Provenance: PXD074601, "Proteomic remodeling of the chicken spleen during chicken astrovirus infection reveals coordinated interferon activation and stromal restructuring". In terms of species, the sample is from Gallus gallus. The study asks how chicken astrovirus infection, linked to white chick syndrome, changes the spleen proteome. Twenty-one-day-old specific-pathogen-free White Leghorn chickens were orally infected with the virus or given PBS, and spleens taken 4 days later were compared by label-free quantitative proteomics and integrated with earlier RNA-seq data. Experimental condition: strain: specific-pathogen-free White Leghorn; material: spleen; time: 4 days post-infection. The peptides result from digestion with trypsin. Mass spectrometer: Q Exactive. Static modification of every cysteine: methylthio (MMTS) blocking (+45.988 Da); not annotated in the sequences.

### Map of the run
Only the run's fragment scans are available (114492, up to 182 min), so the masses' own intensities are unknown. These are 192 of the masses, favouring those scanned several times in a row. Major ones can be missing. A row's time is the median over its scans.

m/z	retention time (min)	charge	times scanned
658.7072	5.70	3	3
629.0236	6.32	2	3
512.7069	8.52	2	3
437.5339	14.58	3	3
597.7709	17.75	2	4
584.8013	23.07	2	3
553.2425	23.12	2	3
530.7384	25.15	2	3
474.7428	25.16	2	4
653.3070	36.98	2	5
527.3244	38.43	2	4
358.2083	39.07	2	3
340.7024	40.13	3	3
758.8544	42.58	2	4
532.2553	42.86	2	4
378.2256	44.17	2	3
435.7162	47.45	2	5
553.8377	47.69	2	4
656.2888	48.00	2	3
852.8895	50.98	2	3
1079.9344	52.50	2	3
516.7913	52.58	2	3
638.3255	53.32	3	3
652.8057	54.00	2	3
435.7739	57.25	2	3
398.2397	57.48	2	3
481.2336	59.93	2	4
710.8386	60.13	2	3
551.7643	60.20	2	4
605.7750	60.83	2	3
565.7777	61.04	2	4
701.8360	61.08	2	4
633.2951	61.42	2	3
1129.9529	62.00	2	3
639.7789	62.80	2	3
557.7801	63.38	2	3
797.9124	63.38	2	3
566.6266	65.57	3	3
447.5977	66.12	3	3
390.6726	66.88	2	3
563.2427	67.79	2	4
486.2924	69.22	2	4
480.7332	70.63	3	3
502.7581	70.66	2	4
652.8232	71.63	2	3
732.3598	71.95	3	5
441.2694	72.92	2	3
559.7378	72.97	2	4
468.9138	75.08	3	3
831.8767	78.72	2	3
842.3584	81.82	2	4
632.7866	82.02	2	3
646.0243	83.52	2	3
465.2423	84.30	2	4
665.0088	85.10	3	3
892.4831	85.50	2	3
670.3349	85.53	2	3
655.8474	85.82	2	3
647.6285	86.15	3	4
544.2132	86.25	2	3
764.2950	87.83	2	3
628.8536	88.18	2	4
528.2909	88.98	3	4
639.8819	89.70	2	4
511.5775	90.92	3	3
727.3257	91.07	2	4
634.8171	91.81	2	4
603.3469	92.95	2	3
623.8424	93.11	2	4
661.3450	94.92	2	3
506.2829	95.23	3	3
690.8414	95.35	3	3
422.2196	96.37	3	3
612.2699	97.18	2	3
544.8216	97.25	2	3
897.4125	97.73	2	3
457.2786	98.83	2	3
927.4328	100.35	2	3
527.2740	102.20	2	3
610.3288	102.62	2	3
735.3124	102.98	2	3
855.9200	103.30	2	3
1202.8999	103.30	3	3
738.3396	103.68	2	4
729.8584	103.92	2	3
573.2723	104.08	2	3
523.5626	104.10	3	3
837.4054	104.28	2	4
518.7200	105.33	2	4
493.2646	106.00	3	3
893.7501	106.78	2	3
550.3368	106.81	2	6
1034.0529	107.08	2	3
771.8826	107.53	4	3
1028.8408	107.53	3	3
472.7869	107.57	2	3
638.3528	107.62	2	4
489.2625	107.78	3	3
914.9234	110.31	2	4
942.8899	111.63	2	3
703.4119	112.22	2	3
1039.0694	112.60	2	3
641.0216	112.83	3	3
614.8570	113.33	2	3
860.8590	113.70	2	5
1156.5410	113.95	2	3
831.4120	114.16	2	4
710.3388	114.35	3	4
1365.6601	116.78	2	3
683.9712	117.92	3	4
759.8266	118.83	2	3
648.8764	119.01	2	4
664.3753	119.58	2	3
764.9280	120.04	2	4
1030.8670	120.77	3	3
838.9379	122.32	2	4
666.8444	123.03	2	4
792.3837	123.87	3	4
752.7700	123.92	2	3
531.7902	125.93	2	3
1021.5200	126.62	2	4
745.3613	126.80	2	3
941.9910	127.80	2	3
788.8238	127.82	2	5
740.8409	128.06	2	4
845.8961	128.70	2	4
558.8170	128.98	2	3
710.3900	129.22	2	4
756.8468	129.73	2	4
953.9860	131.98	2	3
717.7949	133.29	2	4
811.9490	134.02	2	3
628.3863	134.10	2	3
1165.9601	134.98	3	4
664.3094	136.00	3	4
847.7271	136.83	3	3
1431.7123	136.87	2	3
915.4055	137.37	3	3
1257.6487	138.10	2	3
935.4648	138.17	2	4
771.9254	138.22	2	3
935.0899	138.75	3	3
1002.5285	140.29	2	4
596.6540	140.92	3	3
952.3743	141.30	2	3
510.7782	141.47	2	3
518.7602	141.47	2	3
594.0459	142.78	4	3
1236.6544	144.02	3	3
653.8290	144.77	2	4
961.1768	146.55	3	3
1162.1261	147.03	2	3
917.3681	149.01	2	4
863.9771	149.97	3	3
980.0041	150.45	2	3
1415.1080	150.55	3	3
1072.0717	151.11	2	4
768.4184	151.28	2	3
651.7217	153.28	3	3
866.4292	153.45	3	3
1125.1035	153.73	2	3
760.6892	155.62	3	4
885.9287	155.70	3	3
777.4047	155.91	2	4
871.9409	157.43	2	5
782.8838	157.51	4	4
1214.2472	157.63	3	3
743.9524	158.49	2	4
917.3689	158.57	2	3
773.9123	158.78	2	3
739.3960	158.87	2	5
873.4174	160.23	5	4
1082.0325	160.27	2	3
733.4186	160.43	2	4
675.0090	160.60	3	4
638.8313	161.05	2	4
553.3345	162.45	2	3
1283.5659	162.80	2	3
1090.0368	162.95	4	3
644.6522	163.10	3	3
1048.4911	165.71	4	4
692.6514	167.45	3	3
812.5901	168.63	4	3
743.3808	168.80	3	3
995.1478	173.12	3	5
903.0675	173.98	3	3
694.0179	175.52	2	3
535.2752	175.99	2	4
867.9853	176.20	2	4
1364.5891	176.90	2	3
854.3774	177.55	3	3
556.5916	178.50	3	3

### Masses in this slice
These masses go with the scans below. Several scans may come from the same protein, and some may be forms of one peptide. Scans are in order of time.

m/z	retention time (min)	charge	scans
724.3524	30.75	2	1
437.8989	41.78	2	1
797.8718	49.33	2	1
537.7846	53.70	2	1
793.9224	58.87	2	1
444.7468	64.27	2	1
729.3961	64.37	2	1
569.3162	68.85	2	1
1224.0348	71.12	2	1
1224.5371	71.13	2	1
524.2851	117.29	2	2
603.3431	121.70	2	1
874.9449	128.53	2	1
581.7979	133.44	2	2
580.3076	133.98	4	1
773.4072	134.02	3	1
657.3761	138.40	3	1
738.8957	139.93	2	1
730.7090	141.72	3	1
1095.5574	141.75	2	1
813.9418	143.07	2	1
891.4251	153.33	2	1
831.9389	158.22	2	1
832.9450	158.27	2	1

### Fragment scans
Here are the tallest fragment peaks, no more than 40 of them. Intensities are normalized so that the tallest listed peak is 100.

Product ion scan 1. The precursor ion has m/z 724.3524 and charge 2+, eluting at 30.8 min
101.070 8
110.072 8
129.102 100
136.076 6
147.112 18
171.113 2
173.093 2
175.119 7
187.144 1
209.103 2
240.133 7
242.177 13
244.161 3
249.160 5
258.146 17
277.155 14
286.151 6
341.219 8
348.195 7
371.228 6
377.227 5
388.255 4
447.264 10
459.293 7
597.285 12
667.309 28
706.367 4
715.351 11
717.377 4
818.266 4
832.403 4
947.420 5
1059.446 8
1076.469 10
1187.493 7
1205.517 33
Top hit: IKEEDDEEALQK selected as M+1, almost certain, 99%
Peak assignments:
  101.070 imm Q
  129.102 y_1-H2O
  147.112 y_1
  258.146 y_2-NH3
  371.228 b_3
  388.255 y_3
  459.293 y_4
  597.285 b_5-H2O
  667.309 y_11(2+)
  717.377 y_6
  832.403 y_7
  947.420 y_8
  1059.446 b_9
  1076.469 y_9
  1187.493 y_10-H2O
  1205.517 y_10

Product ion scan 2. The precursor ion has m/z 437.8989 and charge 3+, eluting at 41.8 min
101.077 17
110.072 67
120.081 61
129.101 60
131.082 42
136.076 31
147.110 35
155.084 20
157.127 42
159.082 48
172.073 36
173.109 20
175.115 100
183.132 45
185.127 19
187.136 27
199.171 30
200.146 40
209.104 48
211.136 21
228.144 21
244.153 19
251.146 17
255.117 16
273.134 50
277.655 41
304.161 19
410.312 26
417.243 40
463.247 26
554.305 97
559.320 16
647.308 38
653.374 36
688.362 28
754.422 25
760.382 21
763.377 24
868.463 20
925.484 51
Top hit: TGNLGNTVHIER selected as M+1, highly likely, 90%
Peak assignments:
  110.072 imm H
  131.082 a_2
  277.655 y_4(2+)
  304.161 y_2
  417.243 y_3
  463.247 y_8(2+)
  554.305 y_4
  653.374 y_5
  754.422 y_6
  868.463 y_7
  925.484 y_8

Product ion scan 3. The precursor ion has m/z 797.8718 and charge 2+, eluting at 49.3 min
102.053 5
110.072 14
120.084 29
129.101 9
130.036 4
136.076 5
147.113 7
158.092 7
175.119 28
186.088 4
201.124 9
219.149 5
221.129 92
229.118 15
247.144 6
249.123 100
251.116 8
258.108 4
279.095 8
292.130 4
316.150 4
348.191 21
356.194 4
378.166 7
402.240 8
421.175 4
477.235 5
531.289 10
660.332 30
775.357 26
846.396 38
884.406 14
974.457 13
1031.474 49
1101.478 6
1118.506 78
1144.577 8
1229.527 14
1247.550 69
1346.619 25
Top hit: TFVESGQADEEQVR, almost certain, 99%
Peak assignments:
  158.092 y_1-NH3
  175.119 y_1
  186.088 internal GQ
  201.124 internal VE-CO
  219.149 internal FV-CO
  221.129 a_2
  229.118 internal VE
  247.144 internal FV
  249.123 b_2
  258.108 internal EQ
  316.150 internal VES
  348.191 b_3
  477.235 b_4
  531.289 y_4
  660.332 y_5
  775.357 y_6
  846.396 y_7
  974.457 y_8
  1031.474 y_9
  1101.478 y_10-NH3
  1118.506 y_10
  1247.550 y_11
  1346.619 y_12

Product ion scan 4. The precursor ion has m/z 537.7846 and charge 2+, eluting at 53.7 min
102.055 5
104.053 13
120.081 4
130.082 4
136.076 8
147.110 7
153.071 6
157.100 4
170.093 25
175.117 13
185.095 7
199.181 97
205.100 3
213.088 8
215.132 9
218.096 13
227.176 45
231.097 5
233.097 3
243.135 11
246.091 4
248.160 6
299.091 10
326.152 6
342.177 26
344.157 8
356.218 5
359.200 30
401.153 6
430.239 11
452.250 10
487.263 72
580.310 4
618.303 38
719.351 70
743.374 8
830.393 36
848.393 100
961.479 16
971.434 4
Top hit: LLETMGAPSR, almost certain, 99%
Peak assignments:
  102.055 imm E
  104.053 imm M
  175.117 y_1
  199.181 a_2
  205.100 internal TM-CO
  213.088 internal ET-H2O
  227.176 b_2
  231.097 internal ET
  233.097 internal TM
  243.135 internal LE
  342.177 y_3-NH3
  356.218 b_3
  359.200 y_3
  430.239 y_4
  487.263 y_5
  618.303 y_6
  719.351 y_7
  848.393 y_8
  961.479 y_9

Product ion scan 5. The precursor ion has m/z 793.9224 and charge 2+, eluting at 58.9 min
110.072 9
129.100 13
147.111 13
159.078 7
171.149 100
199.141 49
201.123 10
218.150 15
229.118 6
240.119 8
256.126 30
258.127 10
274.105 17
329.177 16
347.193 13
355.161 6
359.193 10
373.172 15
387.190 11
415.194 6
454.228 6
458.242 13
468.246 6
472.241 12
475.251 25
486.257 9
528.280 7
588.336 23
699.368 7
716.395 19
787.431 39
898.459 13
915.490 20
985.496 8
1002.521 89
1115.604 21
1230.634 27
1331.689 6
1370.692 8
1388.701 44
Top hit: VVGTDISQAQIQEAK, almost certain, 99%
Peak assignments:
  147.111 y_1
  159.078 internal GT
  171.149 a_2
  199.141 b_2
  201.123 y_2-NH3
  218.150 y_2
  229.118 internal DI
  274.105 internal GTD
  347.193 y_3
  373.172 internal VGTD
  387.190 internal GTDI
  415.194 internal SQAQ
  454.228 b_5-H2O
  472.241 b_5
  475.251 y_4
  588.336 y_5
  699.368 y_6-NH3
  716.395 y_6
  787.431 y_7
  898.459 y_8-NH3
  915.490 y_8
  985.496 y_9-NH3
  1002.521 y_9
  1115.604 y_10
  1230.634 y_11
  1331.689 y_12
  1370.692 y_13-H2O
  1388.701 y_13

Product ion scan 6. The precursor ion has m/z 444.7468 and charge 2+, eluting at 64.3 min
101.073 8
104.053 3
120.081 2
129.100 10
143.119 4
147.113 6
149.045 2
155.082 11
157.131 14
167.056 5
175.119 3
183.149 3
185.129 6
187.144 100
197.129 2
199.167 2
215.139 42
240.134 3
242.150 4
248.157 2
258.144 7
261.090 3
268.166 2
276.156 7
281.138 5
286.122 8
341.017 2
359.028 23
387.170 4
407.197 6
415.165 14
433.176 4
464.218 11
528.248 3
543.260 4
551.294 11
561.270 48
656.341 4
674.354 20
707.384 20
Top hit: TLLPGMEK, almost certain, 99%
Peak assignments:
  104.053 imm M
  147.113 y_1
  155.082 internal PG
  187.144 a_2
  197.129 b_2-H2O
  215.139 b_2
  258.144 y_2-H2O
  261.090 internal ME
  268.166 internal LPG
  276.156 y_2
  281.138 y_5(2+)
  286.122 internal PGM
  407.197 y_3
  415.165 internal PGME
  464.218 y_4
  543.260 y_5-H2O
  561.270 y_5
  656.341 y_6-H2O
  674.354 y_6

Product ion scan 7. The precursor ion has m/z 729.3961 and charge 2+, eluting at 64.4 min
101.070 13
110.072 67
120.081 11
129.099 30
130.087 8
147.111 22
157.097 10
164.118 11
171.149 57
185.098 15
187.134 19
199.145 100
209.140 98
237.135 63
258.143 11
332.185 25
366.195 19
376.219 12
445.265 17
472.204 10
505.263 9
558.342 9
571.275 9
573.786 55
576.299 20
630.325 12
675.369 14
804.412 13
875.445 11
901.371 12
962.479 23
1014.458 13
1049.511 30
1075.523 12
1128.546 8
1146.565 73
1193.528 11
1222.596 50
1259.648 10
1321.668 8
Top hit: VVLPSSAEVAETQK, almost certain, 99%
Peak assignments:
  101.070 imm Q
  130.087 y_1-NH3
  147.111 y_1
  171.149 a_2
  199.145 b_2
  258.143 y_2-NH3
  376.219 y_3
  472.204 internal PSSAE
  505.263 y_4
  571.275 internal PSSAEV
  573.786 y_11(2+)
  576.299 y_5
  630.325 y_12(2+)
  675.369 y_6
  804.412 y_7
  875.445 y_8
  962.479 y_9
  1049.511 y_10
  1128.546 y_11-H2O
  1146.565 y_11
  1259.648 y_12

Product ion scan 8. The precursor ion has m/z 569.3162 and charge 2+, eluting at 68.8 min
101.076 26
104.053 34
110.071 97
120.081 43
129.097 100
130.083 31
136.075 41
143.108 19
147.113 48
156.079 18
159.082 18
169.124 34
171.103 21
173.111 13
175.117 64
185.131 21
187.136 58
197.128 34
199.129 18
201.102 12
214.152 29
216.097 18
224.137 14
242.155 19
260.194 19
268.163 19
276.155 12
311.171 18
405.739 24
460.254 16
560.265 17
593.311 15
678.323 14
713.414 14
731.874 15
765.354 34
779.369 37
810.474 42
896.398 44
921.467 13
Top hit: HGGELVADVLK, highly likely, 90%
Peak assignments:
  110.071 imm H
  147.113 y_1
  260.194 y_2
  593.311 b_6
  779.369 b_8

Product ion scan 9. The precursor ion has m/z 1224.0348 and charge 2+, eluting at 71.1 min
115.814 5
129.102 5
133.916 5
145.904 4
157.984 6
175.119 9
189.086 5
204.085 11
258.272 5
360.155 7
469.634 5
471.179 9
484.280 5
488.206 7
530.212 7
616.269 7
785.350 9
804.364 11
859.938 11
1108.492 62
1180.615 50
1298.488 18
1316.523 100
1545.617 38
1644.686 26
Top hit: TSGNQQSVVTQPSTGTNNDFCSK selected as M+1, highly likely, 90%
Peak assignments:
  129.102 y_1-H2O
  189.086 b_2
  360.155 b_4
  471.179 b_5-NH3
  488.206 b_5
  530.212 y_4
  616.269 b_6
  785.350 b_8-NH3
  1316.523 y_12
  1545.617 y_14
  1644.686 y_15

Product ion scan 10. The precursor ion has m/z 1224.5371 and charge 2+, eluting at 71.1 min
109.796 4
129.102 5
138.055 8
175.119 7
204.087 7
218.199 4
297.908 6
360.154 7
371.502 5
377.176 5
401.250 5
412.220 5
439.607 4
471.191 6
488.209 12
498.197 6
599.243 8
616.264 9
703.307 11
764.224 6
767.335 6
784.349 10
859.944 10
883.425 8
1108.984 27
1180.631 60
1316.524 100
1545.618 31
Top hit: TSGNQQSVVTQPSTGTNNDFCSK selected as M+2, highly likely, 90%
Peak assignments:
  129.102 y_1-H2O
  360.154 b_4
  471.191 b_5-NH3
  488.209 b_5
  599.243 b_6-NH3
  616.264 b_6
  703.307 b_7
  784.349 b_8-H2O
  883.425 b_9-H2O
  1316.524 y_12
  1545.618 y_14

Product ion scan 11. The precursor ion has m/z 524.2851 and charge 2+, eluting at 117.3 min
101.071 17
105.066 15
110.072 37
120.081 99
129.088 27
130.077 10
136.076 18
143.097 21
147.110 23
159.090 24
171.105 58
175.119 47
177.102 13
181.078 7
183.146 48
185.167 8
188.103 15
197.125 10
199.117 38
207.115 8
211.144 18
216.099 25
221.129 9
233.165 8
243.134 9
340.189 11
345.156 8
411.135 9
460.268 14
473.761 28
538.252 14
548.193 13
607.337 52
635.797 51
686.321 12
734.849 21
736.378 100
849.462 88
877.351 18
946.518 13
Top hit: TPLEFWVR, almost certain, 99%
Peak assignments:
  120.081 imm F
  159.090 imm W
  175.119 y_1
  211.144 internal PL
  243.134 internal LE
  340.189 internal PLE
  460.268 y_3
  473.761 y_7(2+)
  607.337 y_4
  736.378 y_5
  849.462 y_6
  946.518 y_7

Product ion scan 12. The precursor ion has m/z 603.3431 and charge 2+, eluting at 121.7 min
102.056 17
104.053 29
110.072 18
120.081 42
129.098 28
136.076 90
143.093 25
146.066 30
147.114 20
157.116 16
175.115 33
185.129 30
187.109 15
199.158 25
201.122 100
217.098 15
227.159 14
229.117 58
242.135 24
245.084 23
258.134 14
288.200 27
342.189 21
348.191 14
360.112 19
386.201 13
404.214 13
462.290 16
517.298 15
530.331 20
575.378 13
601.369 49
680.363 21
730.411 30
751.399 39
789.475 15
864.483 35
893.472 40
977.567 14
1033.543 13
Top hit: DIILAYLQEK, almost certain, 99%
Peak assignments:
  102.056 imm E
  136.076 imm Y
  147.114 y_1
  201.122 a_2
  229.117 b_2
  348.191 internal LAY
  386.201 y_3-H2O
  404.214 y_3
  517.298 y_4
  680.363 y_5
  751.399 y_6
  864.483 y_7
  977.567 y_8
Further peaks fit a co-eluting peptide: AAVPSGASTGIYEALELR, charge 3, m/z 602.32; its peaks: y_4 530.331, y_5 601.369, y_6 730.411, y_7 893.472

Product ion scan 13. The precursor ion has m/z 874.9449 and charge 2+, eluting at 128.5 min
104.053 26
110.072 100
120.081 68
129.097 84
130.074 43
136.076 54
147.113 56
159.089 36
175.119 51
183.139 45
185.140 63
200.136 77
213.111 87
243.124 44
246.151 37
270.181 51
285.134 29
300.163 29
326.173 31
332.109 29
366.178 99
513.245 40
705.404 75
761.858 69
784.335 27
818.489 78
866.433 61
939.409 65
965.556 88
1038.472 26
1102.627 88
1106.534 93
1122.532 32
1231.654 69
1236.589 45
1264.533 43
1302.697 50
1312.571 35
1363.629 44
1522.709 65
Top hit: FGNQAEHFLGALAFAR, almost certain, 99%
Peak assignments:
  110.072 imm H
  120.081 imm F
  175.119 y_1
  246.151 y_2
  705.404 y_7
  784.335 b_7
  818.489 y_8
  866.433 p-NH3(2+)
  965.556 y_9
  1102.627 y_10
  1231.654 y_11
  1302.697 y_12

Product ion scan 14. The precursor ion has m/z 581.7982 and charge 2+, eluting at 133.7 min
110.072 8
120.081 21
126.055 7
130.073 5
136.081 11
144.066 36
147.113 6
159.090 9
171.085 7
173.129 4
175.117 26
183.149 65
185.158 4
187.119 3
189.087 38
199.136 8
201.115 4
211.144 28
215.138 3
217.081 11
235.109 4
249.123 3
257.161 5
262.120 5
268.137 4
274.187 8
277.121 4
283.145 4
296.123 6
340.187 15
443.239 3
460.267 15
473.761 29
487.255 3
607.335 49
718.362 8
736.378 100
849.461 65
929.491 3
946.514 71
Against scan 11, this peptide measures about 115.03 Da heavier. Shared peaks include scan 11's y_1, y_3, y_4, y_5, y_6, y_7 and y_7(2+).
Top hit: DTPLEFWVR, almost certain, 99%
Peak assignments:
  120.081 imm F
  159.090 imm W
  175.117 y_1
  183.149 internal PL-CO
  189.087 a_2
  211.144 internal PL
  217.081 b_2
  249.123 internal EF-CO
  257.161 y_2-NH3
  274.187 y_2
  277.121 internal EF
  296.123 b_3-H2O
  340.187 internal PLE
  443.239 y_3-NH3
  460.267 y_3
  473.761 y_7(2+)
  487.255 internal PLEF
  607.335 y_4
  718.362 y_5-H2O
  736.378 y_5
  849.461 y_6
  929.491 y_7-NH3
  946.514 y_7

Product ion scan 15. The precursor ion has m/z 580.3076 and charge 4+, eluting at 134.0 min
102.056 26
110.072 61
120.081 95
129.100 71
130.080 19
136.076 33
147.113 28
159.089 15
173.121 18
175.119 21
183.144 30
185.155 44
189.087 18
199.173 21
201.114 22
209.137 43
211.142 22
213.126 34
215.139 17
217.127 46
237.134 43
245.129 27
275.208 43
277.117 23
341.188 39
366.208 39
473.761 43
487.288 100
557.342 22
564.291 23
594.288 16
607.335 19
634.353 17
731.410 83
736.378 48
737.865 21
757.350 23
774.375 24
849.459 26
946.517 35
Top hit: HVLEDYKEIFEALPFPDKK, almost certain, 99%
Peak assignments:
  102.056 imm E
  110.072 imm H
  120.081 imm F
  136.076 imm Y
  147.113 y_1
  209.137 a_2
  237.134 b_2
  245.129 internal PF
  275.208 y_2
  277.117 internal FE
  366.208 y_6(2+)
  487.288 y_4
  564.291 b_9(2+)
  594.288 b_5
  634.353 y_5
  731.410 y_6
  737.865 b_12(2+)
  757.350 b_6

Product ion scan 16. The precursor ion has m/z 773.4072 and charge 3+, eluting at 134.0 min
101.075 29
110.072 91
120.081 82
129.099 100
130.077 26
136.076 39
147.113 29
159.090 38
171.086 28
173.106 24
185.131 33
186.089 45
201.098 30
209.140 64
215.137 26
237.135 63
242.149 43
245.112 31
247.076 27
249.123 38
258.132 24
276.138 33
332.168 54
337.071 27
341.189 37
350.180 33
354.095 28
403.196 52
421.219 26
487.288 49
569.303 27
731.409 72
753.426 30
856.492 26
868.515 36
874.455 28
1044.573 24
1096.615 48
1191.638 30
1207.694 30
Same neutral mass as scan 15, at another charge and at about the same time. Shared peaks include that scan's b_2, y_1, y_4 and y_6.
Top hit: HVLEDYKEIFEALPFPDKK, highly likely, 90%
Peak assignments:
  110.072 imm H
  120.081 imm F
  136.076 imm Y
  147.113 y_1
  209.140 a_2
  237.135 b_2
  487.288 y_4
  731.409 y_6
  1044.573 y_9
  1191.638 y_10

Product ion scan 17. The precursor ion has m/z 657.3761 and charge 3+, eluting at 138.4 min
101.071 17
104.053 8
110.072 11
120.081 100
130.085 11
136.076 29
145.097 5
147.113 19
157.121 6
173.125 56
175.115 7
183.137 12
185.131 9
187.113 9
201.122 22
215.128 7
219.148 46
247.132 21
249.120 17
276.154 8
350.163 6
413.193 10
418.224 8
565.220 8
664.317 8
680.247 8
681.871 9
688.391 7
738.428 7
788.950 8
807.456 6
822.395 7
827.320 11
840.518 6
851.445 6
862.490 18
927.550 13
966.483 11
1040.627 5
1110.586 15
Top hit: FVFTLAGGHISPILVAAEK, almost certain, 99%
Peak assignments:
  110.072 imm H
  120.081 imm F
  130.085 y_1-NH3
  147.113 y_1
  201.122 internal IS
  219.148 a_2
  276.154 y_2
  418.224 y_4
  738.428 y_15(2+)
  788.950 y_16(2+)
  840.518 y_8
  862.490 y_17(2+)
  927.550 y_9
  1040.627 y_10

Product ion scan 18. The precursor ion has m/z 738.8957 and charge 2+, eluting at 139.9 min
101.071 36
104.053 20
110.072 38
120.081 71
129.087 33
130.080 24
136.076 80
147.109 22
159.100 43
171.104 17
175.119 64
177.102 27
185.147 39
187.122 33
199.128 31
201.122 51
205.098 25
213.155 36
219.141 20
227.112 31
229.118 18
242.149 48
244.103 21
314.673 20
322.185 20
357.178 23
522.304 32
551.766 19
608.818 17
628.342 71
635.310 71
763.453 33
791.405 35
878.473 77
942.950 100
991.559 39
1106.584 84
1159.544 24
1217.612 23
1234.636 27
Top hit: GALQDIDQLSLFR selected as M+1, almost certain, 99%
Peak assignments:
  101.071 a_2
  120.081 imm F
  175.119 y_1
  242.149 b_3
  322.185 y_2
  357.178 internal LQD
  522.304 y_4
  608.818 y_10-H2O(2+)
  763.453 y_6
  878.473 y_7
  991.559 y_8
  1106.584 y_9
  1217.612 y_10-NH3
  1234.636 y_10

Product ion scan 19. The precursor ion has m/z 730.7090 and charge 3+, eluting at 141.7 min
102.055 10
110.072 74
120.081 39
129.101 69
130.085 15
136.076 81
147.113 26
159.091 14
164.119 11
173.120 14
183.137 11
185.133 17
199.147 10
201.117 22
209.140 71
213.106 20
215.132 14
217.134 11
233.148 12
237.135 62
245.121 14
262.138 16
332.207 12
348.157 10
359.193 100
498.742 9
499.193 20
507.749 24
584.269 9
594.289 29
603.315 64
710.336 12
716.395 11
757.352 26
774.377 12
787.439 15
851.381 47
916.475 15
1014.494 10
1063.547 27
Relative to scan 16, this peptide measures about 128.09 Da lighter. The peaks in common include that scan's b_2 and y_1. Shifted by that mass: that scan's y_4 to 359.193 (y_3 here), y_6 to 603.315 (y_5 here), y_9 to 916.475 (y_8 here), y_10 to 1063.547 (y_9 here).
Top hit: HVLEDYKEIFEALPFPDK, almost certain, 99%
Peak assignments:
  102.055 imm E
  110.072 imm H
  120.081 imm F
  129.101 y_1-H2O
  130.085 y_1-NH3
  136.076 imm Y
  147.113 y_1
  209.140 a_2
  237.135 b_2
  245.121 y_4-NH3(2+)
  262.138 y_2
  332.207 b_3-H2O
  348.157 internal FEA
  359.193 y_3
  498.742 b_8-H2O(2+)
  507.749 b_8(2+)
  594.289 b_5
  603.315 y_5
  716.395 y_6
  757.352 b_6
  787.439 y_7
  916.475 y_8
  1014.494 b_8
  1063.547 y_9

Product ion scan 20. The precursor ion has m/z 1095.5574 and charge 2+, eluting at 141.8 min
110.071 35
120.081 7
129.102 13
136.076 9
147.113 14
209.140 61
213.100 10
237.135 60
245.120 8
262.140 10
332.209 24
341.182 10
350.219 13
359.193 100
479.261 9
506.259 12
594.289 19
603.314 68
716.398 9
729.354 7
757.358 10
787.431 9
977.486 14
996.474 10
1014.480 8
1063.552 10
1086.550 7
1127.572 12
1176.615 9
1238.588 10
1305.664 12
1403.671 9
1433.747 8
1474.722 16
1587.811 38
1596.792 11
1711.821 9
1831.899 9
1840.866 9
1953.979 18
Same neutral mass as scan 19, at another charge and at about the same time. Shared peaks include that scan's b_8, y_1, y_2, y_3, y_5, y_6, y_7 and y_9.
Top hit: HVLEDYKEIFEALPFPDK, almost certain, 99%
Peak assignments:
  110.071 imm H
  120.081 imm F
  129.102 y_1-H2O
  136.076 imm Y
  147.113 y_1
  209.140 a_2
  237.135 b_2
  262.140 y_2
  332.209 b_3-H2O
  341.182 y_3-H2O
  350.219 b_3
  359.193 y_3
  479.261 b_4
  506.259 y_4
  594.289 b_5
  603.314 y_5
  716.398 y_6
  729.354 b_12-NH3(2+)
  757.358 b_6
  787.431 y_7
  977.486 y_16(2+)
  996.474 b_8-H2O
  1014.480 b_8
  1063.552 y_9
  1086.550 p-H2O(2+)
  1127.572 b_9
  1176.615 y_10
  1305.664 y_11
  1403.671 b_11
  1433.747 y_12
  1474.722 b_12
  1587.811 b_13
  1831.899 b_15
  1953.979 y_16

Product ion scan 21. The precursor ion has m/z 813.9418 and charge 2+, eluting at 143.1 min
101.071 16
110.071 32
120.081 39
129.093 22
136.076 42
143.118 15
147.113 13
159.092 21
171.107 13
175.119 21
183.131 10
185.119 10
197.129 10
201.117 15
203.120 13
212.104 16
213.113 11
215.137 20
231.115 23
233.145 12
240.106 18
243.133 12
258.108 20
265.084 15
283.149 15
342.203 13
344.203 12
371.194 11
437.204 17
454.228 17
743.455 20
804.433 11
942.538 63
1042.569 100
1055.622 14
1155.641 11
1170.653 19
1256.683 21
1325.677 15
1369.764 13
Top hit: QEITLPSDGLWVLR, highly likely, 90%
Peak assignments:
  101.071 a_1
  159.092 imm W
  175.119 y_1
  258.108 b_2
  371.194 b_3
  454.228 b_4-H2O
  743.455 y_6
  1042.569 y_9
  1155.641 y_10
  1256.683 y_11
  1369.764 y_12

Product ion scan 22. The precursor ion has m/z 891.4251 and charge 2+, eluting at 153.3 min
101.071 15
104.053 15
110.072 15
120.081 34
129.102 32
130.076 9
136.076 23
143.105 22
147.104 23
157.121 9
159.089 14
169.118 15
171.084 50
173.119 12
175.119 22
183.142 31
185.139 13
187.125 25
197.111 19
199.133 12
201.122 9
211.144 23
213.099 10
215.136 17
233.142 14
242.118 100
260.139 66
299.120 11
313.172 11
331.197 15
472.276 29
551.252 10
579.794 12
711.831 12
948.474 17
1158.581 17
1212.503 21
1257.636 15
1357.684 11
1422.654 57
Top hit: STAVPLTMDMCLPDLK selected as M+1, about even, 60%; other, about even, 40%
Peak assignments:
  104.053 imm M
  129.102 y_1-H2O
  242.118 b_3-H2O
  472.276 y_4
  711.831 y_12(2+)
  1212.503 y_10
  1422.654 y_12

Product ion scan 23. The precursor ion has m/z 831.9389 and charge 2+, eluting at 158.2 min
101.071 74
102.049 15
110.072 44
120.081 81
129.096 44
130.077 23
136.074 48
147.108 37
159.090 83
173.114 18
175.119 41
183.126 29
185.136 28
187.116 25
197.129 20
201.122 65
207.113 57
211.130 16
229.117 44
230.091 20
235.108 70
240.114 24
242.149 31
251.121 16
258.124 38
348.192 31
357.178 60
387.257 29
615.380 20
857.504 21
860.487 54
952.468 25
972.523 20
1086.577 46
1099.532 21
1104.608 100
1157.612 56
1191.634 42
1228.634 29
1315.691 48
Top hit: SFLSAANDEILDVIR, almost certain, 99%
Peak assignments:
  120.081 imm F
  175.119 y_1
  207.113 a_2
  235.108 b_2
  348.192 b_3
  615.380 y_5
  857.504 y_7
  972.523 y_8
  1086.577 y_9
  1157.612 y_10
  1228.634 y_11
  1315.691 y_12
Further peaks fit a co-eluting peptide: VEQLSPFPFDLLQK, charge 2, m/z 830.95; its peaks: b_2 229.117, b_3 357.178, y_7 860.487, y_9 1104.608, y_10 1191.634

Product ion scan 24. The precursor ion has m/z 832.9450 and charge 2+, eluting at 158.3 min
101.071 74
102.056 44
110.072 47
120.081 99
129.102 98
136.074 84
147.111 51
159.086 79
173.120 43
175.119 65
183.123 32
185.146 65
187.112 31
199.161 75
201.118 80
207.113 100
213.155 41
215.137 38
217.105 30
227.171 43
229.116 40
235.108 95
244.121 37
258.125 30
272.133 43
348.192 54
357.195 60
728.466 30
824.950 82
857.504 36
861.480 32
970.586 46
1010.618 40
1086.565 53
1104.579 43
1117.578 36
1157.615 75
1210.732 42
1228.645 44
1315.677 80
Top hit: SFLSAANDEILDVIR selected as M+2, almost certain, 99%
Peak assignments:
  102.056 imm E
  120.081 imm F
  175.119 y_1
  207.113 a_2
  235.108 b_2
  348.192 b_3
  728.466 y_6
  857.504 y_7
  1086.565 y_9
  1157.615 y_10
  1228.645 y_11
  1315.677 y_12

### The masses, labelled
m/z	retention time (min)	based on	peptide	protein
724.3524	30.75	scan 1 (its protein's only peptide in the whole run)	IKEEDDEEALQK selected as M+1	IGBP1 (rests on one peptide)
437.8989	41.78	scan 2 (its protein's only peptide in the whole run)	TGNLGNTVHIER selected as M+1	RPL22L1 (rests on one peptide)
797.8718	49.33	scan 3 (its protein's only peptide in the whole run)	TFVESGQADEEQVR	IGBP1 (rests on one peptide)
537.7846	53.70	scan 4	LLETMGAPSR	Methyltransferase type 11 domain-containing protein (A0A8V0YKG3)
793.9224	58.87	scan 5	VVGTDISQAQIQEAK	Methyltransferase type 11 domain-containing protein (A0A8V0YKG3)
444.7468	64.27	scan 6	TLLPGMEK	Methyltransferase type 11 domain-containing protein (A0A8V0YKG3)
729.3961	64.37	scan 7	VVLPSSAEVAETQK	APBB1IP
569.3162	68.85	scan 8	HGGELVADVLK	ILVBL
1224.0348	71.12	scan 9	TSGNQQSVVTQPSTGTNNDFCSK selected as M+1	APBB1IP
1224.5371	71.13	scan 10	TSGNQQSVVTQPSTGTNNDFCSK selected as M+2	APBB1IP
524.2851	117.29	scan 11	TPLEFWVR	Methyltransferase type 11 domain-containing protein (A0A8V0YKG3)
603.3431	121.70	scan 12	DIILAYLQEK	Methyltransferase type 11 domain-containing protein (A0A8V0YKG3)
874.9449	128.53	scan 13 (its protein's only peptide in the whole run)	FGNQAEHFLGALAFAR	POFUT1 (rests on one peptide)
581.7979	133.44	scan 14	DTPLEFWVR	Methyltransferase type 11 domain-containing protein (A0A8V0YKG3)
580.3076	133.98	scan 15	HVLEDYKEIFEALPFPDKK	Methyltransferase type 11 domain-containing protein (A0A8V0YKG3)
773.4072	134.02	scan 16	HVLEDYKEIFEALPFPDKK	Methyltransferase type 11 domain-containing protein (A0A8V0YKG3)
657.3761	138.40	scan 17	FVFTLAGGHISPILVAAEK	ILVBL
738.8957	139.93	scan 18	GALQDIDQLSLFR selected as M+1	ILVBL
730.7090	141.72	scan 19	HVLEDYKEIFEALPFPDK	Methyltransferase type 11 domain-containing protein (A0A8V0YKG3)
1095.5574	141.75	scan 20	HVLEDYKEIFEALPFPDK	Methyltransferase type 11 domain-containing protein (A0A8V0YKG3)
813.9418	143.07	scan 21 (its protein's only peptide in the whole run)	QEITLPSDGLWVLR	GDPD1 (rests on one peptide)
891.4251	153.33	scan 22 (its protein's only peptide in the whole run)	STAVPLTMDMCLPDLK selected as M+1 (uncertain)	POFUT1, if the peptide is right (rests on one peptide)
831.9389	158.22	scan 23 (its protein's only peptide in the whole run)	SFLSAANDEILDVIR	BPTF (rests on one peptide)
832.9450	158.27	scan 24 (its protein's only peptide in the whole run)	SFLSAANDEILDVIR selected as M+2	BPTF (rests on one peptide)

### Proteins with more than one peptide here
- Scans 1 and 3: 2 peptides of Immunoglobulin binding protein 1 (IGBP1, A0A8V0YVE4). These scans cover residues 235-248 and 366-377 of its 399 residues.
- Scans 4, 5, 6, 11, 12, 14, 15, 16, 19 and 20: 8 peptides of Methyltransferase type 11 domain-containing protein (LOC424014, A0A8V0YKG3). These scans cover residues 28-37, 66-80, 189-207, 246-253 and 255-273 of its 283 residues.
- Scans 7, 9 and 10: 2 peptides of Amyloid beta A4 precursor protein-binding family B member 1-interacting protein (APBB1IP, Q5ZL23). These scans cover residues 88-110 and 464-477 of its 485 residues.
- Scans 8, 17 and 18: 3 peptides of 2-hydroxyacyl-CoA lyase 2 (ILVBL, A0A8V0X9N1). These scans cover residues 86-96, 102-120 and 191-203 of its 665 residues.